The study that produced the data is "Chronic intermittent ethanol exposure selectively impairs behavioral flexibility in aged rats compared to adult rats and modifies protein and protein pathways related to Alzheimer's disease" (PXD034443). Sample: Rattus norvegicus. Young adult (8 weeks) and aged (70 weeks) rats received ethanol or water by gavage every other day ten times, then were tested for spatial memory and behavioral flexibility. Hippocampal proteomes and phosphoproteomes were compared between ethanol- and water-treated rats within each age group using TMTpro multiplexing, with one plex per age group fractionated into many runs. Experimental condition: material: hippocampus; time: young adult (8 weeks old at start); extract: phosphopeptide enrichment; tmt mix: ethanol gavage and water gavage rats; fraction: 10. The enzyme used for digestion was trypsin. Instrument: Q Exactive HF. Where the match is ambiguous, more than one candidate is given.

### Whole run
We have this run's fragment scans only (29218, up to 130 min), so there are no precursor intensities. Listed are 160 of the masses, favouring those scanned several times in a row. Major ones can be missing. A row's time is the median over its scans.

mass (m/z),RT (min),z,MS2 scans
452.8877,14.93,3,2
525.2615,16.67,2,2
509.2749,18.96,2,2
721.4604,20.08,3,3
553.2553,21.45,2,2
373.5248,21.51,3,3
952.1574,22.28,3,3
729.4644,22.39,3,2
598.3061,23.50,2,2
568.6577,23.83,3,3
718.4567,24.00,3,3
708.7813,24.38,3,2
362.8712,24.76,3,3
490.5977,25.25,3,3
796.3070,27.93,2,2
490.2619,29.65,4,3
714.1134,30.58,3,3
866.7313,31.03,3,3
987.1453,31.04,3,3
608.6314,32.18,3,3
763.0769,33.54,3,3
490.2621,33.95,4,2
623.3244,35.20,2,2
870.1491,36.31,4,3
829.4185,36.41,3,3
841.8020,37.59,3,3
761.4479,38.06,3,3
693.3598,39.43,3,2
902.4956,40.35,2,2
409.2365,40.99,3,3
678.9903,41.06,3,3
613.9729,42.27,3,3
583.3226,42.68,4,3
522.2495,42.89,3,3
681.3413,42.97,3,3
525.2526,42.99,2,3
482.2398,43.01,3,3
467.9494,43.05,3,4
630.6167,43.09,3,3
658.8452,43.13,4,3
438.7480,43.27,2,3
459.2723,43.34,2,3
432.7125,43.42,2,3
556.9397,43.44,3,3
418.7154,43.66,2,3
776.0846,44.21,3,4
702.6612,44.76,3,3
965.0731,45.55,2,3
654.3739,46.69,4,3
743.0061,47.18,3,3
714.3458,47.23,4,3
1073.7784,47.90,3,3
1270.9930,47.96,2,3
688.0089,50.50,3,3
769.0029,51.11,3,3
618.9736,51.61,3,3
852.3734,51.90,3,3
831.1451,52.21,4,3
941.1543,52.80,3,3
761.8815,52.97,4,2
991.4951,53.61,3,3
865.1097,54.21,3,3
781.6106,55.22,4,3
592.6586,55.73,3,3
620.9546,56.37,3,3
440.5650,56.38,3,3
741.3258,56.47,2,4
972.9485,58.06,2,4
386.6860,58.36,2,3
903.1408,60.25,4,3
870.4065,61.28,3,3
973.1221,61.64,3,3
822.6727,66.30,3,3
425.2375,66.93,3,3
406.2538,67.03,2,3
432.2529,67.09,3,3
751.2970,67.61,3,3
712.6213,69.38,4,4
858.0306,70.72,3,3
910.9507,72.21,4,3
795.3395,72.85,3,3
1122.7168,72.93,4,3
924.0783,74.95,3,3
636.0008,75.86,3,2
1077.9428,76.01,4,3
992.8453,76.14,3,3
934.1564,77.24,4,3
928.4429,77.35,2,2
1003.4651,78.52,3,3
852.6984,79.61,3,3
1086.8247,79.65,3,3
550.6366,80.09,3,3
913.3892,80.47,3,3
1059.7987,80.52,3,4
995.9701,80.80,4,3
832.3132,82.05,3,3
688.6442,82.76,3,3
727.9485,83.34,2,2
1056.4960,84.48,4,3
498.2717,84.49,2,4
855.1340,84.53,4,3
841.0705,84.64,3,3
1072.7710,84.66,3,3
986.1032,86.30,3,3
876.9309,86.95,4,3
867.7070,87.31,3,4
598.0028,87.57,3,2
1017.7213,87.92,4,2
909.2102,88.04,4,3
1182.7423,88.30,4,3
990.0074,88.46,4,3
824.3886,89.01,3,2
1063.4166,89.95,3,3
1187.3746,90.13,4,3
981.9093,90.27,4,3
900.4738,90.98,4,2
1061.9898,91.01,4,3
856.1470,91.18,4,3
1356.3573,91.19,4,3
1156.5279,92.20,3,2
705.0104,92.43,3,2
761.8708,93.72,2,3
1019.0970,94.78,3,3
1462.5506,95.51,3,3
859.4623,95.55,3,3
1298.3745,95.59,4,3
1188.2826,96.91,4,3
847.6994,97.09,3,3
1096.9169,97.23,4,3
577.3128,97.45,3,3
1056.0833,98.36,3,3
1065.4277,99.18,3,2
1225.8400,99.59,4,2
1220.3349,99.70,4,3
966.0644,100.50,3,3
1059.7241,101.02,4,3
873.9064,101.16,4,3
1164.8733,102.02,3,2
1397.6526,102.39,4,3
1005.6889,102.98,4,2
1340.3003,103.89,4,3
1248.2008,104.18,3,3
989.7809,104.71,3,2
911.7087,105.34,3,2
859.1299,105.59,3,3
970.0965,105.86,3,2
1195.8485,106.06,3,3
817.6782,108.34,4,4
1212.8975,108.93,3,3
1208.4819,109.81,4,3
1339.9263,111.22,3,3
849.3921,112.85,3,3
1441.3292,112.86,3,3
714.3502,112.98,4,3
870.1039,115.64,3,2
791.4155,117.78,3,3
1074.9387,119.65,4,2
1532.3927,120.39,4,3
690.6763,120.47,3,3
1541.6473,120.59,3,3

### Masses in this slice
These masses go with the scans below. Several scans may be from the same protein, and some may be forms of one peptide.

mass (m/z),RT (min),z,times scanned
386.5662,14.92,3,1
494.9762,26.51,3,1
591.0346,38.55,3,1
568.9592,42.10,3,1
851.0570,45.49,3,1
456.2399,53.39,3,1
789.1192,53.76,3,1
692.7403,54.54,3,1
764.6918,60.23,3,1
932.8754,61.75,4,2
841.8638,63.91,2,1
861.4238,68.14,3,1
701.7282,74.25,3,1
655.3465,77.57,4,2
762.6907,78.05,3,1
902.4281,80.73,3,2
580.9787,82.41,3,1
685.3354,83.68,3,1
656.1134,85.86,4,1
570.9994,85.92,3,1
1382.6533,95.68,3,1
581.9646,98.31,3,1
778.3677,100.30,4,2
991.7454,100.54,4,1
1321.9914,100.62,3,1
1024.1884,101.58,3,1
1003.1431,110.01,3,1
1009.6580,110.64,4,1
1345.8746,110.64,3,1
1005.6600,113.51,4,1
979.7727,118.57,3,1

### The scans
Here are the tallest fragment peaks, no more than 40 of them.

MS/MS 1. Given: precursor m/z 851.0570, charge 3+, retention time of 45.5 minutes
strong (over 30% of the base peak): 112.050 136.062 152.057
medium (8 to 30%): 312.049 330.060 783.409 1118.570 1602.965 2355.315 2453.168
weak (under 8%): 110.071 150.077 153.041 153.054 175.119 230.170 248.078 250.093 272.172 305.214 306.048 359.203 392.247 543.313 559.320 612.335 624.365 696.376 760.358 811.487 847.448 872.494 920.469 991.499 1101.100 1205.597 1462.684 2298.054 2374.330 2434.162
Interpreted peaks: [(175.12, "y(1)+"), (272.17, "y(2)+"), (359.20, "y(3)+"), (559.32, "y(5)+"), (696.38, "y(6)+"), (783.41, "y(7)+"), (920.47, "y(8)+"), (1118.57, "y(10)+"), (1205.60, "y(11)+"), (1462.68, "y(13)+"), (760.36, "y(14)++"), (392.25, "b(1)+"), (847.45, "b(6)-H3PO4+"), (991.50, "b(8)-H3PO4+"), (110.07, "H immonium"), (305.21, "whole tag")]
Proposed peptide: [TMTpro]-SLS[Phospho]SGESGPC[Carbamidomethyl]SPTHSHSLSPR
P(correct): 0.45
Other possibilities: [TMTpro]-SLSS[Phospho]GESGPC[Carbamidomethyl]SPTHSHSLSPR - 0.35; [TMTpro]-SLSSGES[Phospho]GPC[Carbamidomethyl]SPTHSHSLSPR - 0.15

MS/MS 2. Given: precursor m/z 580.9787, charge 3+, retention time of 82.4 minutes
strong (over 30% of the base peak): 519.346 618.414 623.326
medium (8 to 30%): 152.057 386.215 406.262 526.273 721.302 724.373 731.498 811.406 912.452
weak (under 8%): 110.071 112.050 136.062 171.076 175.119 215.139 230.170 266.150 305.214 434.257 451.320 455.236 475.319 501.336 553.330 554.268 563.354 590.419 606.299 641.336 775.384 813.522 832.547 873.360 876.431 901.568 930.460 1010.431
Interpreted peaks: [(175.12, "y(1)+"), (386.22, "y(3)+"), (721.30, "y(6)+"), (1010.43, "y(9)+"), (406.26, "b(1)+"), (519.35, "b(2)+"), (618.41, "b(3)+"), (731.50, "b(4)+"), (832.55, "b(5)+"), (455.24, "y(4)-H3PO4+"), (526.27, "y(5)-H3PO4+"), (623.33, "y(6)-H3PO4+"), (724.37, "y(7)-H3PO4+"), (811.41, "y(8)-H3PO4+"), (912.45, "y(9)-H3PO4+"), (501.34, "b(2)-H2O+"), (901.57, "b(6)-H2O+"), (590.42, "a(3)+"), (215.14, "int. IT"), (305.21, "whole tag")]
Proposed peptide: [TMTpro]-TLVITSTPAS[Phospho]PNR
P(correct): 0.99

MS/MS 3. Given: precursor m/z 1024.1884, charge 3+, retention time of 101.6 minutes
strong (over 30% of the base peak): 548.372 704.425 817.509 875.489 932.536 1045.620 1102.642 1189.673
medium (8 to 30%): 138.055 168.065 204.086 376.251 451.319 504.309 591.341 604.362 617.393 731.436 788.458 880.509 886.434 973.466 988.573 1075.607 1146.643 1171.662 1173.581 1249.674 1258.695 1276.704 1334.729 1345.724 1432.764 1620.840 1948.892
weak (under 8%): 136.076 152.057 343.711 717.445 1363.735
Interpreted peaks: [(451.32, "y(1)+"), (548.37, "y(2)+"), (886.43, "y(5)+"), (973.47, "y(6)+"), (1173.58, "y(8)+"), (376.25, "b(1)+"), (504.31, "b(2)+"), (591.34, "b(3)+"), (704.43, "b(4)+"), (817.51, "b(5)+"), (932.54, "b(6)+"), (1045.62, "b(7)+"), (1102.64, "b(8)+"), (1189.67, "b(9)+"), (1276.70, "b(10)+"), (1363.74, "b(11)+"), (617.39, "y(3)-H3PO4+"), (731.44, "y(4)-H3PO4+"), (788.46, "y(5)-H3PO4+"), (875.49, "y(6)-H3PO4+"), (988.57, "y(7)-H3PO4+"), (1075.61, "y(8)-H3PO4+"), (1146.64, "y(9)-H3PO4+"), (1334.73, "y(11)-H3PO4+"), (1171.66, "b(9)-H2O+"), (1258.70, "b(10)-H2O+"), (1345.72, "b(11)-H2O+"), (1432.76, "b(12)-H2O+"), (1620.84, "b(14)-H2O+")]
Proposed peptide: [TMTpro]-AQSLIDLGSSSSTSSTASLSGNS[Phospho]PK[TMTpro]
P(correct): 0.99

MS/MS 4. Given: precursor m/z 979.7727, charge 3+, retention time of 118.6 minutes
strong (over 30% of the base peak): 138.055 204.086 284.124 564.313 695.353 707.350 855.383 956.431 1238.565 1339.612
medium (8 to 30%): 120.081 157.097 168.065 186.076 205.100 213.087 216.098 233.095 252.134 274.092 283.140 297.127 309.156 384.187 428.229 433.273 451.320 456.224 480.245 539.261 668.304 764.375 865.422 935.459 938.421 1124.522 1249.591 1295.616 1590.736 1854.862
Interpreted peaks: nothing assigned
Proposed peptide: unknown

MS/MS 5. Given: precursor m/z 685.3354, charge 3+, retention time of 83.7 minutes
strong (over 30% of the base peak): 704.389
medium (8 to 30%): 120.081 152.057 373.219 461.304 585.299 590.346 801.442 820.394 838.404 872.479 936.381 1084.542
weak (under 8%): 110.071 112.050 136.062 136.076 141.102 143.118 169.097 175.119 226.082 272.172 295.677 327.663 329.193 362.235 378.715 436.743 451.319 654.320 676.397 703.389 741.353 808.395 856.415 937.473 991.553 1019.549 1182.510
Interpreted peaks: [(175.12, "y(1)+"), (272.17, "y(2)+"), (373.22, "y(3)+"), (585.30, "y(5)+"), (936.38, "y(8)+"), (1182.51, "y(10)+"), (362.24, "b(1)+"), (461.30, "b(2)+"), (590.35, "b(3)+"), (704.39, "b(4)+"), (801.44, "b(5)+"), (872.48, "b(6)+"), (1019.55, "b(7)+"), (654.32, "y(6)-H3PO4+"), (327.66, "y(6)-H3PO4++"), (741.35, "y(7)-H3PO4+"), (838.40, "y(8)-H3PO4+"), (937.47, "y(9)-H3PO4+"), (1084.54, "y(10)-H3PO4+"), (676.40, "a(4)+"), (991.55, "a(7)+"), (141.10, "int. PA-CO"), (169.10, "int. PA"), (120.08, "F immonium")]
Proposed peptide: [TMTpro]-GVENPAFVPSS[Phospho]PDTPR
P(correct): 0.95

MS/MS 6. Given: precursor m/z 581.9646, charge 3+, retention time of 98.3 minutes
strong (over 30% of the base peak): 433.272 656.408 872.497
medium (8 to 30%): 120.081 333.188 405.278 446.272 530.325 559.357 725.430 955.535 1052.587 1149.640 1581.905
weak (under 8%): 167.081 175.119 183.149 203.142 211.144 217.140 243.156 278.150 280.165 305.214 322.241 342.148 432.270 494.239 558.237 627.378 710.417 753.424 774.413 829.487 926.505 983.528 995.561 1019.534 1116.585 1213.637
Interpreted peaks: [(175.12, "y(1)+"), (333.19, "y(3)+"), (446.27, "y(4)+"), (559.36, "y(5)+"), (656.41, "y(6)+"), (433.27, "b(1)+"), (530.33, "b(2)+"), (627.38, "b(3)+"), (774.41, "b(4)+"), (725.43, "y(7)-H3PO4+"), (872.50, "y(8)-H3PO4+"), (1019.53, "y(9)-H3PO4+"), (1116.59, "y(10)-H3PO4+"), (1213.64, "y(11)-H3PO4+"), (710.42, "b(4)-CH4SO+"), (405.28, "a(1)+"), (183.15, "int. PL-CO"), (211.14, "int. PL"), (342.15, "int. PPM[Oxidation]"), (120.08, "F immonium"), (305.21, "whole tag")]
Proposed peptide: [TMTpro]-QPPM[Oxidation]FS[Phospho]PLISAR
P(correct): 0.99

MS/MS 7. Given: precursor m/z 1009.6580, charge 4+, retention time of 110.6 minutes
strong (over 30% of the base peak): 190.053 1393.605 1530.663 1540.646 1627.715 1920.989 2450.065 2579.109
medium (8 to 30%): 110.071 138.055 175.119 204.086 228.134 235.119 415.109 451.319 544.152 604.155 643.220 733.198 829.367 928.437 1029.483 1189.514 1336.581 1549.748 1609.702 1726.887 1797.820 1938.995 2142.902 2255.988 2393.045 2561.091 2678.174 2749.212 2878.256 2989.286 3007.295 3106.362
Interpreted peaks: [(175.12, "y(1)+"), (829.37, "y(7)+"), (928.44, "y(8)+"), (1029.48, "y(9)+"), (1189.51, "y(10)+"), (1336.58, "y(11)+"), (1393.61, "y(12)+"), (1530.66, "y(13)+"), (1627.72, "y(14)+"), (1797.82, "y(16)+"), (2142.90, "y(19)+"), (2255.99, "y(20)+"), (2393.05, "y(21)+"), (2450.07, "y(22)+"), (2579.11, "y(23)+"), (2678.17, "y(24)+"), (2749.21, "y(25)+"), (2878.26, "y(26)+"), (3007.30, "y(27)+"), (3106.36, "y(28)+"), (190.05, "b(1)+"), (1609.70, "y(14)-H2O+"), (2561.09, "y(23)-H2O+"), (2989.29, "y(27)-H2O+"), (604.16, "b(5)-H3PO4+"), (733.20, "b(6)-H3PO4+"), (235.12, "int. PH"), (110.07, "H immonium")]
Proposed peptide: [Acetyl]-M[Oxidation]DS[Phospho]DDEVVEEAVEGHLDDDGLPHGFC[Carbamidomethyl]TVTYSSTDR
P(correct): 0.99

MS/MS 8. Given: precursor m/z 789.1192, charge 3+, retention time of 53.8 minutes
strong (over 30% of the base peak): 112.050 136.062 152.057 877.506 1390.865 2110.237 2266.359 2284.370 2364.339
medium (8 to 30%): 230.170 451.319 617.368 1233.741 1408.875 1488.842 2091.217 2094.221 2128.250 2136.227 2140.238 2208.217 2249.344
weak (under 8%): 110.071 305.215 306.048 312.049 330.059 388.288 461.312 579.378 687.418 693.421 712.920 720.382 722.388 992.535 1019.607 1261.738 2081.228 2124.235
Interpreted peaks: [(451.32, "y(1)+"), (579.38, "y(2)+"), (693.42, "y(3)+"), (877.51, "y(5)+"), (992.54, "y(6)+"), (712.92, "y(7)++"), (461.31, "b(1)+"), (1488.84, "b(7)+"), (617.37, "b(3)-H3PO4+"), (1390.87, "b(7)-H3PO4+"), (305.22, "whole tag")]
Proposed peptide: [TMTpro]-RS[Phospho]SIIK[TMTpro]DPSNQK[TMTpro]
P(correct): 0.55
Other possibilities: [TMTpro]-RSS[Phospho]IIK[TMTpro]DPSNQK[TMTpro] - 0.40

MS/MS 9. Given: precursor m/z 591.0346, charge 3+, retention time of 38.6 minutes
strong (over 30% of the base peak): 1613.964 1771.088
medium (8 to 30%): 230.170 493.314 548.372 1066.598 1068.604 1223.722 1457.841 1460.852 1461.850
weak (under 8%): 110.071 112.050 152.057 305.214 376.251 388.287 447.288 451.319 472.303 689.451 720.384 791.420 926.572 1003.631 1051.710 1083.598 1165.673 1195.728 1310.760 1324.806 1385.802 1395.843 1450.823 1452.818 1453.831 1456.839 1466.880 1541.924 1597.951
Interpreted peaks: [(451.32, "y(1)+"), (548.37, "y(2)+"), (1051.71, "y(4)+"), (1324.81, "y(7)+"), (1395.84, "y(8)+"), (376.25, "b(1)+"), (447.29, "b(2)+"), (720.38, "b(5)+"), (791.42, "b(6)+"), (1223.72, "b(7)+"), (1195.73, "a(7)+"), (1771.09, "p+"), (305.21, "whole tag")]
Proposed peptide: [TMTpro]-AASGEAK[TMTpro]PK[TMTpro]
P(correct): 0.99

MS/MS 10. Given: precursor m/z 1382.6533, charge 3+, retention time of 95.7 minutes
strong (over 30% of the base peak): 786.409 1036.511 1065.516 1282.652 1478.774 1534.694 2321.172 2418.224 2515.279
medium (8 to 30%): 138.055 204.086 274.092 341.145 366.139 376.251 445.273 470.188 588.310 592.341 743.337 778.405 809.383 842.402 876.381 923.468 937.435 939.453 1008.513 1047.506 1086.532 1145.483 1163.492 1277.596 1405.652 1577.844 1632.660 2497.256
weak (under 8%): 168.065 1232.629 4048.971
Interpreted peaks: [(588.31, "y(5)+"), (786.41, "y(7)+"), (923.47, "y(8)+"), (1086.53, "y(9)+"), (1282.65, "y(11)+"), (1478.77, "y(13)+"), (1577.84, "y(14)+"), (376.25, "b(1)+"), (876.38, "b(5)+"), (1163.49, "b(8)+"), (1632.66, "b(12)+"), (2497.26, "y(22)-NH3+"), (445.27, "b(2)-H3PO4+"), (592.34, "b(3)-H3PO4+"), (778.41, "b(5)-H3PO4+"), (1065.52, "b(8)-H3PO4+"), (1145.48, "b(8)-H2O+"), (1277.60, "b(10)-H3PO4+"), (1405.65, "b(11)-H3PO4+"), (1534.69, "b(12)-H3PO4+"), (341.15, "int. PDQ"), (470.19, "int. EPDQ"), (743.34, "int. PPYQEQ")]
Proposed peptide: [TMTpro]-AS[Phospho]FGEGTEPDQEPPPPYQEQVPVPVYHPTPSQTR
P(correct): 0.90

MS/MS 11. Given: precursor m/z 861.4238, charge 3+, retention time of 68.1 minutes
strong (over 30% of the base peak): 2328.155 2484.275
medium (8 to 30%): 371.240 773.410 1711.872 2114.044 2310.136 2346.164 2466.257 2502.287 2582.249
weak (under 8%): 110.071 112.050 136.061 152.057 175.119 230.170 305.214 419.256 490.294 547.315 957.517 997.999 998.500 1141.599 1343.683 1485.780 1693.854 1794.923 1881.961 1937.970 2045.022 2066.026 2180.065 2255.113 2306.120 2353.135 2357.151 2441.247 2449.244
Interpreted peaks: [(175.12, "y(1)+"), (371.24, "y(3)+"), (419.26, "b(1)+"), (490.29, "b(2)+"), (547.32, "b(3)+"), (773.41, "b(5)+"), (1343.68, "b(10)+"), (1794.92, "b(15)+"), (1881.96, "b(16)+"), (2045.02, "b(17)+"), (957.52, "y(9)-H3PO4+"), (1141.60, "y(11)-H3PO4+"), (1485.78, "y(14)-H3PO4+"), (1711.87, "y(16)-H3PO4+"), (1937.97, "y(18)-H3PO4+"), (998.00, "y(19)-H3PO4++"), (2066.03, "y(20)-H3PO4+"), (2114.04, "b(18)-H3PO4+"), (2582.25, "p+"), (305.21, "whole tag"), (998.50, "y(19)-H3PO4++ 13C")]
Proposed peptide: [TMTpro]-NAGPEPETSRPSPLGSYS[Phospho]PVR
P(correct): 0.98

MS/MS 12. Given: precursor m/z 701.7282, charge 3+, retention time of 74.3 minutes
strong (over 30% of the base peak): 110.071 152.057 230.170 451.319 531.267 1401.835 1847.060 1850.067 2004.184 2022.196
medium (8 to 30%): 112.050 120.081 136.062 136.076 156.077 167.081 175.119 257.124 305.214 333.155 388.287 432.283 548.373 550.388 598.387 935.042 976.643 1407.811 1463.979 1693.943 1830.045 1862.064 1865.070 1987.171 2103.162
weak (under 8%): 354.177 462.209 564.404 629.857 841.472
Interpreted peaks: [(451.32, "y(1)+"), (598.39, "y(2)+"), (841.47, "y(4)+"), (432.28, "b(3)-H3PO4++"), (976.64, "b(4)-H3PO4+"), (1407.81, "b(8)-H3PO4+"), (2103.16, "p+"), (120.08, "F immonium"), (305.21, "whole tag")]
Proposed peptide: [TMTpro]-K[TMTpro]GS[Phospho]LSTNEFK[TMTpro]
P(correct): 0.85
Other possibilities: none of these - 0.15

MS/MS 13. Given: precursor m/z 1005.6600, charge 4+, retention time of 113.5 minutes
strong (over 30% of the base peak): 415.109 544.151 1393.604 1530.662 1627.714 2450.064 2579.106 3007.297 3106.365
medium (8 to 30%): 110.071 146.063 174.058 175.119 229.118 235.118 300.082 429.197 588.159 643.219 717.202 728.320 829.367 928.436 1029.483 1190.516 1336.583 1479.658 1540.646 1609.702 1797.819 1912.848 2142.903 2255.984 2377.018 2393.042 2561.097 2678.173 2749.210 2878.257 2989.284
Against scan 7, this peptide measures about 15.99 Da lighter. Shared peaks include scan 7's y(21)+, y(22)+, y(23)+, y(24)+, y(25)+, y(26)+, y(27)+ and y(28)+. Moved by the same mass: scan 7's b(1)+ to 174.06.
Interpreted peaks: [(175.12, "y(1)+"), (728.32, "y(6)+"), (829.37, "y(7)+"), (928.44, "y(8)+"), (1029.48, "y(9)+"), (1336.58, "y(11)+"), (1393.60, "y(12)+"), (1530.66, "y(13)+"), (1627.71, "y(14)+"), (1797.82, "y(16)+"), (1912.85, "y(17)+"), (2142.90, "y(19)+"), (2255.98, "y(20)+"), (2393.04, "y(21)+"), (2450.06, "y(22)+"), (2579.11, "y(23)+"), (2678.17, "y(24)+"), (2749.21, "y(25)+"), (2878.26, "y(26)+"), (3007.30, "y(27)+"), (3106.37, "y(28)+"), (174.06, "b(1)+"), (1609.70, "y(14)-H2O+"), (2561.10, "y(23)-H2O+"), (2989.28, "y(27)-H2O+"), (588.16, "b(5)-H3PO4+"), (717.20, "b(6)-H3PO4+"), (146.06, "a(1)+"), (229.12, "int. EV"), (235.12, "int. PH"), (429.20, "int. VEEA"), (110.07, "H immonium")]
Proposed peptide: [Acetyl]-MDS[Phospho]DDEVVEEAVEGHLDDDGLPHGFC[Carbamidomethyl]TVTYSSTDR
P(correct): 0.99

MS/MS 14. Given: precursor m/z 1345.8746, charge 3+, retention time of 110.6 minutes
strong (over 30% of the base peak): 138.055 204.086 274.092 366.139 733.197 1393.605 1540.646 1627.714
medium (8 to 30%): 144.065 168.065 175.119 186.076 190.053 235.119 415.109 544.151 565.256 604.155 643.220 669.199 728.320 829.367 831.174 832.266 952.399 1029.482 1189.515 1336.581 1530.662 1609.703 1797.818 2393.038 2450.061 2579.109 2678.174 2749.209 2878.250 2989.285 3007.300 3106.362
The same neutral mass as scan 7, in a different charge state and at about the same time. Recurring here: scan 7's y(21)+, y(22)+, y(23)+, y(24)+, y(25)+, y(26)+, y(27)+ and y(28)+.
Interpreted peaks: [(175.12, "y(1)+"), (565.26, "y(5)+"), (728.32, "y(6)+"), (829.37, "y(7)+"), (1029.48, "y(9)+"), (1189.52, "y(10)+"), (1336.58, "y(11)+"), (1393.61, "y(12)+"), (1530.66, "y(13)+"), (1627.71, "y(14)+"), (1797.82, "y(16)+"), (2393.04, "y(21)+"), (2450.06, "y(22)+"), (2579.11, "y(23)+"), (2678.17, "y(24)+"), (2749.21, "y(25)+"), (2878.25, "y(26)+"), (3007.30, "y(27)+"), (3106.36, "y(28)+"), (190.05, "b(1)+"), (831.17, "b(6)+"), (1609.70, "y(14)-H2O+"), (2989.29, "y(27)-H2O+"), (604.16, "b(5)-H3PO4+"), (733.20, "b(6)-H3PO4+"), (832.27, "b(7)-H3PO4+"), (235.12, "int. PH")]
Proposed peptide: [Acetyl]-M[Oxidation]DS[Phospho]DDEVVEEAVEGHLDDDGLPHGFC[Carbamidomethyl]TVTYSSTDR
P(correct): 0.99

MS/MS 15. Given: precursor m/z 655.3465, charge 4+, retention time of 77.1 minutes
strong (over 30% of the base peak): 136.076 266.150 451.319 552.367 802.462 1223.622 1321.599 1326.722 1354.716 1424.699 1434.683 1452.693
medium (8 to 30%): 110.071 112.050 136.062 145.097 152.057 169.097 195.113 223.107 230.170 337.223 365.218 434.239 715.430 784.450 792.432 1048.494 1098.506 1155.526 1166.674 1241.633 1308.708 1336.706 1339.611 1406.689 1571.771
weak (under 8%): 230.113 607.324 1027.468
Interpreted peaks: [(451.32, "y(1)+"), (552.37, "y(2)+"), (715.43, "y(3)+"), (802.46, "y(4)+"), (1166.67, "y(8)+"), (1027.47, "b(5)+"), (1098.51, "b(6)+"), (1155.53, "b(7)+"), (1339.61, "b(9)+"), (1452.69, "b(10)+"), (784.45, "y(4)-H2O+"), (792.43, "b(4)-H3PO4+"), (1241.63, "b(9)-H3PO4+"), (1321.60, "b(9)-H2O+"), (1354.72, "b(10)-H3PO4+"), (1434.68, "b(10)-H2O+"), (1424.70, "a(10)+"), (169.10, "int. PA"), (195.11, "int. PP"), (266.15, "int. PPA"), (365.22, "int. PPAV"), (110.07, "H immonium"), (136.08, "Y immonium")]
Proposed peptide: [TMTpro]-RFS[Phospho]DHAGPSIPPAVSYTK[TMTpro]
P(correct): 0.99

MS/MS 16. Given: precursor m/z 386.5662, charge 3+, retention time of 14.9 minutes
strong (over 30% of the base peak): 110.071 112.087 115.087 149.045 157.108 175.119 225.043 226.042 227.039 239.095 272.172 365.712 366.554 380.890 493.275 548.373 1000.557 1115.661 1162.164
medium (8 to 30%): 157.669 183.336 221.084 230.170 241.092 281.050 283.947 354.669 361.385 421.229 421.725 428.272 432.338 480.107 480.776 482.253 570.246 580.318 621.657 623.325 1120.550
Interpreted peaks: nothing assigned
Proposed peptide: unassigned

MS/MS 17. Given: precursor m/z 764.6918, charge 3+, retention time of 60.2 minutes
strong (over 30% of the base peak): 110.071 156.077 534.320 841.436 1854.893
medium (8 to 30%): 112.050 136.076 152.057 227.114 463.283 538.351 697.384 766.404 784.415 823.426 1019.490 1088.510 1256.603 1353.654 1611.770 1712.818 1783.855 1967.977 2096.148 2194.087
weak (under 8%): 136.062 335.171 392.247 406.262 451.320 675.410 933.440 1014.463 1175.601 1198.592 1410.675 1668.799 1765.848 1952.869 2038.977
Interpreted peaks: [(156.08, "y(1)+"), (227.11, "y(2)+"), (1019.49, "y(10)+"), (392.25, "b(1)+"), (463.28, "b(2)+"), (534.32, "b(3)+"), (697.38, "b(4)+"), (784.42, "b(5)+"), (841.44, "b(6)+"), (1952.87, "b(17)+"), (1088.51, "y(11)-H3PO4+"), (1256.60, "y(13)-H3PO4+"), (1353.65, "y(14)-H3PO4+"), (1410.68, "y(15)-H3PO4+"), (766.40, "b(5)-H2O+"), (823.43, "b(6)-H2O+"), (1175.60, "b(10)-H3PO4+"), (1611.77, "b(14)-H3PO4+"), (1712.82, "b(15)-H3PO4+"), (1783.86, "b(16)-H3PO4+"), (1854.89, "b(17)-H3PO4+"), (1967.98, "b(18)-H3PO4+"), (110.07, "H immonium"), (136.08, "Y immonium")]
Proposed peptide: [TMTpro]-SAAYSGPPAS[Phospho]PSHDTAALAH
P(correct): 0.95

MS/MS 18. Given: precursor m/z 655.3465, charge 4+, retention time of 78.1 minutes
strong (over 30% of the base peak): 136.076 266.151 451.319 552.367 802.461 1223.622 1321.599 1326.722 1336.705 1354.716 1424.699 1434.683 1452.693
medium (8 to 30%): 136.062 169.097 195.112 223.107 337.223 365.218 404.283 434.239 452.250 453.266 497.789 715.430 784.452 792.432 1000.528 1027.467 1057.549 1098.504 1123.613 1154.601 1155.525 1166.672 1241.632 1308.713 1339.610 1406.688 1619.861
Same precursor as scan 15. Recurring here: that scan's b(7)+, b(9)+, b(10)+, y(1)+, y(2)+, y(3)+, y(4)+ and y(8)+.
Interpreted peaks: [(451.32, "y(1)+"), (552.37, "y(2)+"), (715.43, "y(3)+"), (802.46, "y(4)+"), (1166.67, "y(8)+"), (1027.47, "b(5)+"), (1098.50, "b(6)+"), (1155.53, "b(7)+"), (1339.61, "b(9)+"), (1452.69, "b(10)+"), (784.45, "y(4)-H2O+"), (792.43, "b(4)-H3PO4+"), (1000.53, "b(6)-H3PO4+"), (1057.55, "b(7)-H3PO4+"), (1154.60, "b(8)-H3PO4+"), (1241.63, "b(9)-H3PO4+"), (1321.60, "b(9)-H2O+"), (1354.72, "b(10)-H3PO4+"), (1434.68, "b(10)-H2O+"), (1619.86, "b(13)-H3PO4+"), (1424.70, "a(10)+"), (169.10, "int. PA"), (195.11, "int. PP"), (266.15, "int. PPA"), (365.22, "int. PPAV"), (452.25, "int. PPAVS"), (136.08, "Y immonium")]
Proposed peptide: [TMTpro]-RFS[Phospho]DHAGPSIPPAVSYTK[TMTpro]
P(correct): 0.99

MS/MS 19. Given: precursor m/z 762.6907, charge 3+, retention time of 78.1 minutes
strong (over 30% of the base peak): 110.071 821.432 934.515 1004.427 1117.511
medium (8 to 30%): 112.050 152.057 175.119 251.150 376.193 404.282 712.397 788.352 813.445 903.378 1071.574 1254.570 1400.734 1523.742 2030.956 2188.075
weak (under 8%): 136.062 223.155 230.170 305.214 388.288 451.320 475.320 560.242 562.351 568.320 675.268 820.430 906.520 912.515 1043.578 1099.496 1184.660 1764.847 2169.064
Interpreted peaks: [(175.12, "y(1)+"), (376.19, "y(3)+"), (404.28, "b(1)+"), (475.32, "b(2)+"), (562.35, "b(3)+"), (821.43, "b(6)+"), (934.52, "b(7)+"), (1071.57, "b(8)+"), (1184.66, "b(9)+"), (1400.73, "b(11)+"), (560.24, "y(5)-H3PO4+"), (675.27, "y(6)-H3PO4+"), (788.35, "y(7)-H3PO4+"), (903.38, "y(8)-H3PO4+"), (1004.43, "y(9)-H3PO4+"), (1117.51, "y(10)-H3PO4+"), (1254.57, "y(11)-H3PO4+"), (906.52, "a(7)+"), (1043.58, "a(8)+"), (223.16, "int. LH-CO"), (251.15, "int. LH"), (110.07, "H immonium"), (305.21, "whole tag")]
Proposed peptide: [TMTpro]-VASGSDLHLTDIDS[Phospho]DSNR
P(correct): 0.98

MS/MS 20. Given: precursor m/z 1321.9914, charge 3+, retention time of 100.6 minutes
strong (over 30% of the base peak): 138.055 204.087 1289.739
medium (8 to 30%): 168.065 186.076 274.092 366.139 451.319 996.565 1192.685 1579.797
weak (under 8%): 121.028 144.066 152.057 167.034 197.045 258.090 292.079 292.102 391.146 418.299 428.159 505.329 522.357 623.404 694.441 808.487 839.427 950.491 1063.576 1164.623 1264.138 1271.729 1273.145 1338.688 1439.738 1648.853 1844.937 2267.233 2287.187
Interpreted peaks: [(451.32, "y(1)+"), (522.36, "y(2)+"), (623.40, "y(3)+"), (694.44, "y(4)+"), (808.49, "y(5)+"), (996.57, "y(7)+"), (1192.69, "y(9)+"), (1289.74, "y(10)+"), (2287.19, "y(20)+"), (418.30, "b(1)+"), (505.33, "b(2)+"), (950.49, "b(6)+"), (1063.58, "b(7)+"), (1164.62, "b(8)+"), (1338.69, "b(10)+"), (1439.74, "b(11)+"), (1271.73, "y(10)-H2O+"), (1579.80, "b(13)-H3PO4+"), (1844.94, "b(16)-H3PO4+"), (258.09, "int. PC[Carbamidomethyl]")]
Proposed peptide: [TMTpro]-ISPC[Carbamidomethyl]STLTSSTAS[Phospho]PPASSPC[Carbamidomethyl]STLPPVSTNATAK[TMTpro]
P(correct): 0.95

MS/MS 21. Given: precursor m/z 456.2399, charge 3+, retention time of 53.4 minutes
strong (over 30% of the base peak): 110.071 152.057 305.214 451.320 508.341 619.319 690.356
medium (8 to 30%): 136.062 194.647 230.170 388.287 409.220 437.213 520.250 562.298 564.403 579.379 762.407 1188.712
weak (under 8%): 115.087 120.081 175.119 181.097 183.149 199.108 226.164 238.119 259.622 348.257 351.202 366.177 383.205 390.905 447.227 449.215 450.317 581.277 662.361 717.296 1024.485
Interpreted peaks: [(451.32, "y(1)+"), (226.16, "y(1)++"), (508.34, "y(2)+"), (579.38, "y(3)+"), (690.36, "b(4)-H3PO4+"), (305.21, "whole tag")]
Proposed peptide: [TMTpro]-GS[Phospho]VC[Carbamidomethyl]AGK[TMTpro]
P(correct): 0.25
Other possibilities: none of these - 0.75

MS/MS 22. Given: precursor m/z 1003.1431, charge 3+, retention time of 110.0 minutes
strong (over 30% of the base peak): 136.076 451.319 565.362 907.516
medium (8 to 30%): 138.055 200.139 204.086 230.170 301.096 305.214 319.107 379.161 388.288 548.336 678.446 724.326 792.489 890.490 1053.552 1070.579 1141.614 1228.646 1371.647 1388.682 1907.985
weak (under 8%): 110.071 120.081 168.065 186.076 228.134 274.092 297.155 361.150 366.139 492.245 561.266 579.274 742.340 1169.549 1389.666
Interpreted peaks: [(451.32, "y(1)+"), (565.36, "y(2)+"), (678.45, "y(3)+"), (792.49, "y(4)+"), (907.52, "y(5)+"), (1070.58, "y(6)+"), (1141.61, "y(7)+"), (1228.65, "y(8)+"), (1388.68, "y(9)+"), (379.16, "b(3)+"), (492.25, "b(4)+"), (579.27, "b(5)+"), (742.34, "b(6)+"), (1169.55, "b(11)+"), (548.34, "y(2)-NH3+"), (890.49, "y(5)-NH3+"), (1053.55, "y(6)-NH3+"), (361.15, "b(3)-H2O+"), (561.27, "b(5)-H2O+"), (724.33, "b(6)-H2O+"), (200.14, "int. NL-CO"), (228.13, "int. NL"), (301.10, "int. C[Carbamidomethyl]SA-H2O"), (319.11, "int. C[Carbamidomethyl]SA"), (136.08, "Y immonium"), (305.21, "whole tag")]
Proposed peptide: YTNLSYIGEGAYGMVC[Carbamidomethyl]SAYDNLNK[TMTpro]
P(correct): 0.99

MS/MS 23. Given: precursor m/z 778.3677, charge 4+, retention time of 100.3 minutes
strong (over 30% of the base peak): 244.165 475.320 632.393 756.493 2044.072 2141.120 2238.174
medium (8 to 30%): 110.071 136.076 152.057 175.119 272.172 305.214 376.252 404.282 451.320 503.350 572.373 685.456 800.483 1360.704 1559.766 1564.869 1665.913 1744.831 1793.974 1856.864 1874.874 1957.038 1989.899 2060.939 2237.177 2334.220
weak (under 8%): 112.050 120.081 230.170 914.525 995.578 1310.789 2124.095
Interpreted peaks: [(175.12, "y(1)+"), (272.17, "y(2)+"), (376.25, "b(1)+"), (475.32, "b(2)+"), (572.37, "b(3)+"), (685.46, "b(4)+"), (756.49, "b(5)+"), (1360.70, "y(9)-H3PO4+"), (305.21, "whole tag")]
Proposed peptide: [TMTpro]-AVPIAVADEGES[Phospho]ES[Phospho]EDDDLK[TMTpro]PR
P(correct): 0.90

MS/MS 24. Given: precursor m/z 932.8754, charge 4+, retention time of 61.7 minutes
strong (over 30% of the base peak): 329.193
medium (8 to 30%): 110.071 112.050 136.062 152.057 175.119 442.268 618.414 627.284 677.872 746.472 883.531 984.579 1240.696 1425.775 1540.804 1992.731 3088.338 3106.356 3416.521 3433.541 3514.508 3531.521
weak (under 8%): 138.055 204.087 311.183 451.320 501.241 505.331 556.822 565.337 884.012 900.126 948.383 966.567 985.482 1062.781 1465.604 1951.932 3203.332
Interpreted peaks: [(175.12, "y(1)+"), (329.19, "y(3)+"), (501.24, "y(5)+"), (505.33, "b(2)+"), (618.41, "b(3)+"), (746.47, "b(4)+"), (883.53, "b(5)+"), (442.27, "b(5)++"), (984.58, "b(6)+"), (556.82, "b(7)++"), (1240.70, "b(8)+"), (677.87, "b(9)++"), (1425.78, "b(10)+"), (1540.80, "b(11)+"), (985.48, "b(15)++"), (311.18, "y(3)-H2O+"), (627.28, "y(7)-H3PO4+"), (966.57, "b(6)-H2O+"), (1951.93, "b(15)-H2O+"), (110.07, "H immonium")]
Proposed peptide: [TMTpro]-LSLQHTQQNADGQEDGES[Phospho]ERNS[Phospho]DGS[Phospho]GDPGR
P(correct): 0.85
Other possibilities: none of these - 0.15

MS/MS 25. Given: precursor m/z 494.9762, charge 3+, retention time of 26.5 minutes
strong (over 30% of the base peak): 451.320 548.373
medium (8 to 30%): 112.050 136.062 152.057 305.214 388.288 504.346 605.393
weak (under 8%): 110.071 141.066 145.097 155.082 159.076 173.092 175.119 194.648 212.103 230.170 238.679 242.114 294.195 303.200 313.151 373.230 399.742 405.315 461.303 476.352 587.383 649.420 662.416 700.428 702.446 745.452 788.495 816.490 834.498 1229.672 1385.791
Interpreted peaks: [(451.32, "y(1)+"), (548.37, "y(2)+"), (649.42, "y(3)+"), (504.35, "b(2)+"), (605.39, "b(3)+"), (303.20, "b(3)++"), (662.42, "b(4)+"), (834.50, "b(6)+"), (702.45, "y(4)-H2O+"), (587.38, "b(3)-H2O+"), (294.20, "b(3)-H2O++"), (745.45, "b(5)-H2O+"), (373.23, "b(5)-H2O++"), (816.49, "b(6)-H2O+"), (405.32, "a(1)+"), (476.35, "a(2)+"), (141.07, "int. TG-H2O"), (145.10, "int. AT-CO"), (155.08, "int. AT-H2O"), (159.08, "int. TG"), (173.09, "int. AT"), (305.21, "whole tag")]
Proposed peptide: K[TMTpro]ATGTATPK[TMTpro]
P(correct): 0.75
Other possibilities: [TMTpro]-KATGTATPK[TMTpro] - 0.20

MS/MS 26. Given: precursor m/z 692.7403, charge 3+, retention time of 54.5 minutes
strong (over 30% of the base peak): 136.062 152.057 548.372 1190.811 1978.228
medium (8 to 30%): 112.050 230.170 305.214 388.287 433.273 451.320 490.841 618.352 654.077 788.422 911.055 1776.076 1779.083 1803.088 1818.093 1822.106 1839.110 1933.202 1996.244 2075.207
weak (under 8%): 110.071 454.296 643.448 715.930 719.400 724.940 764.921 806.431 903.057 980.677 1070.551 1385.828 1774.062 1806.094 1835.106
Interpreted peaks: [(451.32, "y(1)+"), (548.37, "y(2)+"), (980.68, "y(3)+"), (490.84, "y(3)++"), (1190.81, "y(5)+"), (433.27, "b(1)+"), (618.35, "b(3)+"), (719.40, "b(4)+"), (764.92, "b(8)++"), (788.42, "b(5)-H3PO4+"), (715.93, "b(8)-H3PO4++"), (643.45, "int. PIK[TMTpro]"), (305.21, "whole tag")]
Proposed peptide: [TMTpro]-QGQTS[Phospho]PIK[TMTpro]PK[TMTpro]
P(correct): 0.99

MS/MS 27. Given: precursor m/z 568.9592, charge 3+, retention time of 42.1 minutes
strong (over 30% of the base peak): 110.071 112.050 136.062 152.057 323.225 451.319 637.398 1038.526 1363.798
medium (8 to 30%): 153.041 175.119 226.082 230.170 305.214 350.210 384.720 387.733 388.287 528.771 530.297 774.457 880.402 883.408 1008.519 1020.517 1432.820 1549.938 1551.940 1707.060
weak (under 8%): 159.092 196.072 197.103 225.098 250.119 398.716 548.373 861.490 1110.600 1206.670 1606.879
Interpreted peaks: [(451.32, "y(1)+"), (637.40, "y(2)+"), (774.46, "y(3)+"), (387.73, "y(3)++"), (861.49, "y(4)+"), (530.30, "y(6)++"), (110.07, "H immonium"), (159.09, "W immonium"), (305.21, "whole tag")]
Proposed peptide: [TMTpro]-SSS[Phospho]PTSHWK[TMTpro]
P(correct): 0.65
Other possibilities: [TMTpro]-SS[Phospho]SPTSHWK[TMTpro] - 0.15; [TMTpro]-S[Phospho]SSPTSHWK[TMTpro] - 0.15

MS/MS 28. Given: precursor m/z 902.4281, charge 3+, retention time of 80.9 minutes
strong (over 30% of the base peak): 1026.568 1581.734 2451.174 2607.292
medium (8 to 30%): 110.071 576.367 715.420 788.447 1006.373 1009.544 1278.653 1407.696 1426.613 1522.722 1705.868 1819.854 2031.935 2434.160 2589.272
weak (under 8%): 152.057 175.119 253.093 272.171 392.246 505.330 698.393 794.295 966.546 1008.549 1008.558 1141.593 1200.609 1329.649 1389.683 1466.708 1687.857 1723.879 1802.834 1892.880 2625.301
Interpreted peaks: [(175.12, "y(1)+"), (272.17, "y(2)+"), (715.42, "y(6)+"), (1026.57, "y(9)+"), (1141.59, "y(10)+"), (1278.65, "y(11)+"), (1407.70, "y(12)+"), (1522.72, "y(13)+"), (392.25, "b(1)+"), (505.33, "b(2)+"), (576.37, "b(3)+"), (788.45, "b(5)+"), (698.39, "y(6)-NH3+"), (1008.56, "y(9)-H2O+"), (1009.54, "y(9)-NH3+"), (1389.68, "y(12)-H2O+"), (1819.85, "y(16)-H3PO4+"), (2031.94, "y(18)-H3PO4+"), (1200.61, "b(9)-H3PO4+"), (1329.65, "b(10)-H3PO4+"), (1466.71, "b(11)-H3PO4+"), (1581.73, "b(12)-H3PO4+"), (1892.88, "b(15)-H3PO4+"), (253.09, "int. HD"), (110.07, "H immonium")]
Proposed peptide: [TMTpro]-SLAPDLS[Phospho]DDEHDPVDSISRPR
P(correct): 0.99

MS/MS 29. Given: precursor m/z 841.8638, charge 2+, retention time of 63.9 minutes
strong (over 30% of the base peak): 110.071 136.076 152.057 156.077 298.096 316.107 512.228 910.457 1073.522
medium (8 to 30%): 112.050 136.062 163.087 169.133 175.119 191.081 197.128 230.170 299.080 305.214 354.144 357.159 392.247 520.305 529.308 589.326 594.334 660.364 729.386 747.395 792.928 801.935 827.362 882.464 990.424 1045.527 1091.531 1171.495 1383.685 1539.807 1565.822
Interpreted peaks: [(156.08, "y(1)+"), (316.11, "y(2)+"), (512.23, "y(4)+"), (392.25, "b(1)+"), (520.31, "b(2)+"), (1171.50, "b(7)+"), (298.10, "y(2)-H2O+"), (589.33, "b(3)-H3PO4+"), (660.36, "b(4)-H3PO4+"), (747.40, "b(5)-H3PO4+"), (827.36, "b(5)-H2O+"), (910.46, "b(6)-H3PO4+"), (990.42, "b(6)-H2O+"), (1073.52, "b(7)-H3PO4+"), (169.13, "int. PV-CO"), (197.13, "int. PV"), (357.16, "int. PVC[Carbamidomethyl]"), (110.07, "H immonium"), (136.08, "Y immonium"), (305.21, "whole tag")]
Proposed peptide: [TMTpro]-SQS[Phospho]ASYYPVC[Carbamidomethyl]H
P(correct): 0.99

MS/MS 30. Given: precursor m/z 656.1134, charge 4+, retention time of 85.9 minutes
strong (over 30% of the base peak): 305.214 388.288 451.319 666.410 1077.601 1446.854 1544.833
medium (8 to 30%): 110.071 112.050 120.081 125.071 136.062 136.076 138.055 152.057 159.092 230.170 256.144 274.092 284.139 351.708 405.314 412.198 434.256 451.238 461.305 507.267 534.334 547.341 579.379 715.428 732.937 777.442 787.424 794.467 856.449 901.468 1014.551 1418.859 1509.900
Interpreted peaks: [(451.32, "y(1)+"), (579.38, "y(2)+"), (666.41, "y(3)+"), (794.47, "y(4)+"), (1077.60, "y(6)+"), (1509.90, "y(7)+"), (434.26, "b(1)+"), (547.34, "b(2)+"), (1544.83, "b(9)+"), (777.44, "y(4)-NH3+"), (787.42, "b(6)-H3PO4+"), (901.47, "b(7)-H3PO4+"), (1014.55, "b(8)-H3PO4+"), (1446.85, "b(9)-H3PO4+"), (256.14, "int. PW-CO"), (284.14, "int. PW"), (412.20, "int. PWQ"), (159.09, "W immonium"), (305.21, "whole tag")]
Proposed peptide: [TMTpro]-ELGS[Phospho]GGNLK[TMTpro]PWQSQK[TMTpro]
P(correct): 0.99

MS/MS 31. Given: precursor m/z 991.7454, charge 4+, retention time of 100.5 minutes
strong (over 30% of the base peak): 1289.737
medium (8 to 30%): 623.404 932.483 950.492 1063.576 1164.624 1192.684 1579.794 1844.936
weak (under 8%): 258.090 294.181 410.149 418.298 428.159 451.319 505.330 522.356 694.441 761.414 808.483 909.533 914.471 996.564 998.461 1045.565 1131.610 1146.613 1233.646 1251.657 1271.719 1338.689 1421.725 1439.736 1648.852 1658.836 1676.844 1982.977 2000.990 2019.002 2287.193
Same neutral mass as scan 20, in a different charge state and at about the same time. Shared peaks include that scan's y(2)+, y(3)+, y(4)+, y(5)+, y(7)+, y(9)+, y(10)+ and y(20)+.
Interpreted peaks: [(451.32, "y(1)+"), (522.36, "y(2)+"), (623.40, "y(3)+"), (694.44, "y(4)+"), (808.48, "y(5)+"), (909.53, "y(6)+"), (996.56, "y(7)+"), (1192.68, "y(9)+"), (1289.74, "y(10)+"), (2287.19, "y(20)+"), (418.30, "b(1)+"), (505.33, "b(2)+"), (950.49, "b(6)+"), (1063.58, "b(7)+"), (1164.62, "b(8)+"), (1251.66, "b(9)+"), (1338.69, "b(10)+"), (1439.74, "b(11)+"), (1271.72, "y(10)-H2O+"), (932.48, "b(6)-H2O+"), (1045.57, "b(7)-H2O+"), (1146.61, "b(8)-H2O+"), (1233.65, "b(9)-H2O+"), (1421.73, "b(11)-H2O+"), (1579.79, "b(13)-H3PO4+"), (1676.84, "b(14)-H3PO4+"), (1844.94, "b(16)-H3PO4+"), (2019.00, "b(18)-H3PO4+"), (258.09, "int. PC[Carbamidomethyl]"), (294.18, "int. PPV")]
Proposed peptide: [TMTpro]-ISPC[Carbamidomethyl]STLTSSTAS[Phospho]PPASSPC[Carbamidomethyl]STLPPVSTNATAK[TMTpro]
P(correct): 0.95

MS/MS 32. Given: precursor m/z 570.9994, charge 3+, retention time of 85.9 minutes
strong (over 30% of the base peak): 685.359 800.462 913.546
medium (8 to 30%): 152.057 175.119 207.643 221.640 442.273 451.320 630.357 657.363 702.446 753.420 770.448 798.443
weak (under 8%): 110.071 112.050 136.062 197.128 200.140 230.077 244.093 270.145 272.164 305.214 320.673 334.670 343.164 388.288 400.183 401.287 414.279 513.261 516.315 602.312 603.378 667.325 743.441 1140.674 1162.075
Interpreted peaks: [(175.12, "y(1)+"), (401.29, "y(3)+"), (516.32, "y(4)+"), (630.36, "y(5)+"), (743.44, "y(6)+"), (800.46, "y(7)+"), (913.55, "y(8)+"), (1140.67, "y(10)+"), (442.27, "b(1)+"), (221.64, "b(1)++"), (685.36, "b(3)+"), (798.44, "b(4)+"), (334.67, "b(3)-NH3++"), (414.28, "a(1)+"), (657.36, "a(3)+"), (770.45, "a(4)+"), (230.08, "int. ND"), (244.09, "int. EN"), (343.16, "int. IND"), (400.18, "int. GIND"), (110.07, "H immonium"), (305.21, "whole tag")]
Proposed peptide: [TMTpro]-HENIIGINDIIR
P(correct): 0.99

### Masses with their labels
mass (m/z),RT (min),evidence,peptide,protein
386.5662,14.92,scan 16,no label,-
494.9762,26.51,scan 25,K[TMTpro]ATGTATPK[TMTpro] (site uncertain),H1-4
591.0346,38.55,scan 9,[TMTpro]-AASGEAK[TMTpro]PK[TMTpro],H1-4
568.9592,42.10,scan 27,[TMTpro]-SSS[Phospho]PTSHWK[TMTpro] (site uncertain),Myo18a
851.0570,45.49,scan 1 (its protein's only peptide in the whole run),[TMTpro]-SLS[Phospho]SGESGPC[Carbamidomethyl]SPTHSHSLSPR (site uncertain),Mast2 (rests on one peptide)
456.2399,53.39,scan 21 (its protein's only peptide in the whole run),[TMTpro]-GS[Phospho]VC[Carbamidomethyl]AGK[TMTpro] (only a guess),"Rnf217, if the peptide is right (rests on one peptide)"
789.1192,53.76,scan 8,[TMTpro]-RS[Phospho]SIIK[TMTpro]DPSNQK[TMTpro] (site uncertain),Plcl1
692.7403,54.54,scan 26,[TMTpro]-QGQTS[Phospho]PIK[TMTpro]PK[TMTpro],Tanc2
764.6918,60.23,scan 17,[TMTpro]-SAAYSGPPAS[Phospho]PSHDTAALAH,Mark1
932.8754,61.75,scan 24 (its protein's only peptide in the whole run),[TMTpro]-LSLQHTQQNADGQEDGES[Phospho]ERNS[Phospho]DGS[Phospho]GDPGR,Nos1ap (rests on one peptide)
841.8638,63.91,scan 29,[TMTpro]-SQS[Phospho]ASYYPVC[Carbamidomethyl]H,Tanc2
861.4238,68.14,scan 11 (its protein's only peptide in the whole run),[TMTpro]-NAGPEPETSRPSPLGSYS[Phospho]PVR,Rusc2 (rests on one peptide)
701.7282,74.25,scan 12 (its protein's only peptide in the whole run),[TMTpro]-K[TMTpro]GS[Phospho]LSTNEFK[TMTpro],S100a13 (rests on one peptide)
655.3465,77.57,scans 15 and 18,[TMTpro]-RFS[Phospho]DHAGPSIPPAVSYTK[TMTpro],Mark1
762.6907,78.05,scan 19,[TMTpro]-VASGSDLHLTDIDS[Phospho]DSNR,Myo18a
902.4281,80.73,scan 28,[TMTpro]-SLAPDLS[Phospho]DDEHDPVDSISRPR,Myo18a
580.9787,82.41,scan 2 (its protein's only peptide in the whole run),[TMTpro]-TLVITSTPAS[Phospho]PNR,Rab3il1 (rests on one peptide)
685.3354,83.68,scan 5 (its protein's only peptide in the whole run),[TMTpro]-GVENPAFVPSS[Phospho]PDTPR,Slco4c1 (rests on one peptide)
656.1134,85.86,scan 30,[TMTpro]-ELGS[Phospho]GGNLK[TMTpro]PWQSQK[TMTpro],Tanc2
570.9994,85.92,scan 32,[TMTpro]-HENIIGINDIIR,Mapk1
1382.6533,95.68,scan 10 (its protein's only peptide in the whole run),[TMTpro]-AS[Phospho]FGEGTEPDQEPPPPYQEQVPVPVYHPTPSQTR,Rnf11 (rests on one peptide)
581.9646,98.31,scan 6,[TMTpro]-QPPM[Oxidation]FS[Phospho]PLISAR,Itsn2
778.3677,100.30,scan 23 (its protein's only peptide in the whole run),[TMTpro]-AVPIAVADEGES[Phospho]ES[Phospho]EDDDLK[TMTpro]PR,Usp20 (rests on one peptide)
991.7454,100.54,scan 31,[TMTpro]-ISPC[Carbamidomethyl]STLTSSTAS[Phospho]PPASSPC[Carbamidomethyl]STLPPVSTNATAK[TMTpro],Tanc2
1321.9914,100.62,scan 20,[TMTpro]-ISPC[Carbamidomethyl]STLTSSTAS[Phospho]PPASSPC[Carbamidomethyl]STLPPVSTNATAK[TMTpro],Tanc2
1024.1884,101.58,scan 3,[TMTpro]-AQSLIDLGSSSSTSSTASLSGNS[Phospho]PK[TMTpro],Itsn2
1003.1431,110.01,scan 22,YTNLSYIGEGAYGMVC[Carbamidomethyl]SAYDNLNK[TMTpro],Mapk1
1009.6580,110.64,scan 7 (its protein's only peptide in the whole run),[Acetyl]-M[Oxidation]DS[Phospho]DDEVVEEAVEGHLDDDGLPHGFC[Carbamidomethyl]TVTYSSTDR,Histone-lysine N-methyltransferase SETD7 (A6JV73) (rests on one peptide)
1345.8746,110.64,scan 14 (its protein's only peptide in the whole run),[Acetyl]-M[Oxidation]DS[Phospho]DDEVVEEAVEGHLDDDGLPHGFC[Carbamidomethyl]TVTYSSTDR,Histone-lysine N-methyltransferase SETD7 (A6JV73) (rests on one peptide)
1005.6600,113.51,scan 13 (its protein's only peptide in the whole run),[Acetyl]-MDS[Phospho]DDEVVEEAVEGHLDDDGLPHGFC[Carbamidomethyl]TVTYSSTDR,Histone-lysine N-methyltransferase SETD7 (A6JV73) (rests on one peptide)
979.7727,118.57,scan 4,no label,-

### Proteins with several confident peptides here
- Scans 3 and 6: 2 peptides of Intersectin 2 (Itsn2, A0A8I6A8K6). These scans cover residues 105-116 and 209-233 of its 1716 residues.
- Scans 9 and 25: 2 peptides of Histone H1.4 (H1-4, P15865). These scans cover residues 111-119 and 140-148 of its 219 residues.
- Scans 15, 17 and 18: 2 peptides of Serine/threonine-protein kinase MARK1 (Mark1, O08678). These scans cover residues 421-438 and 624-643 of its 793 residues.
- Scans 19, 27 and 28: 3 peptides of Unconventional myosin-XVIIIa (Myo18a, D3ZFD0). These scans cover residues 70-87 and 1995-2024 of its 2044 residues.
- Scans 20, 26, 29, 30 and 31: 4 peptides of Protein TANC2 (Tanc2, F1LTE0). These scans cover residues 128-160, 204-218, 1722-1732 and 1975-1984 of its 1992 residues.
- Scans 22 and 32: 2 peptides of Mitogen-activated protein kinase 1 (Mapk1, P63086). These scans cover residues 23-46 and 78-89 of its 358 residues.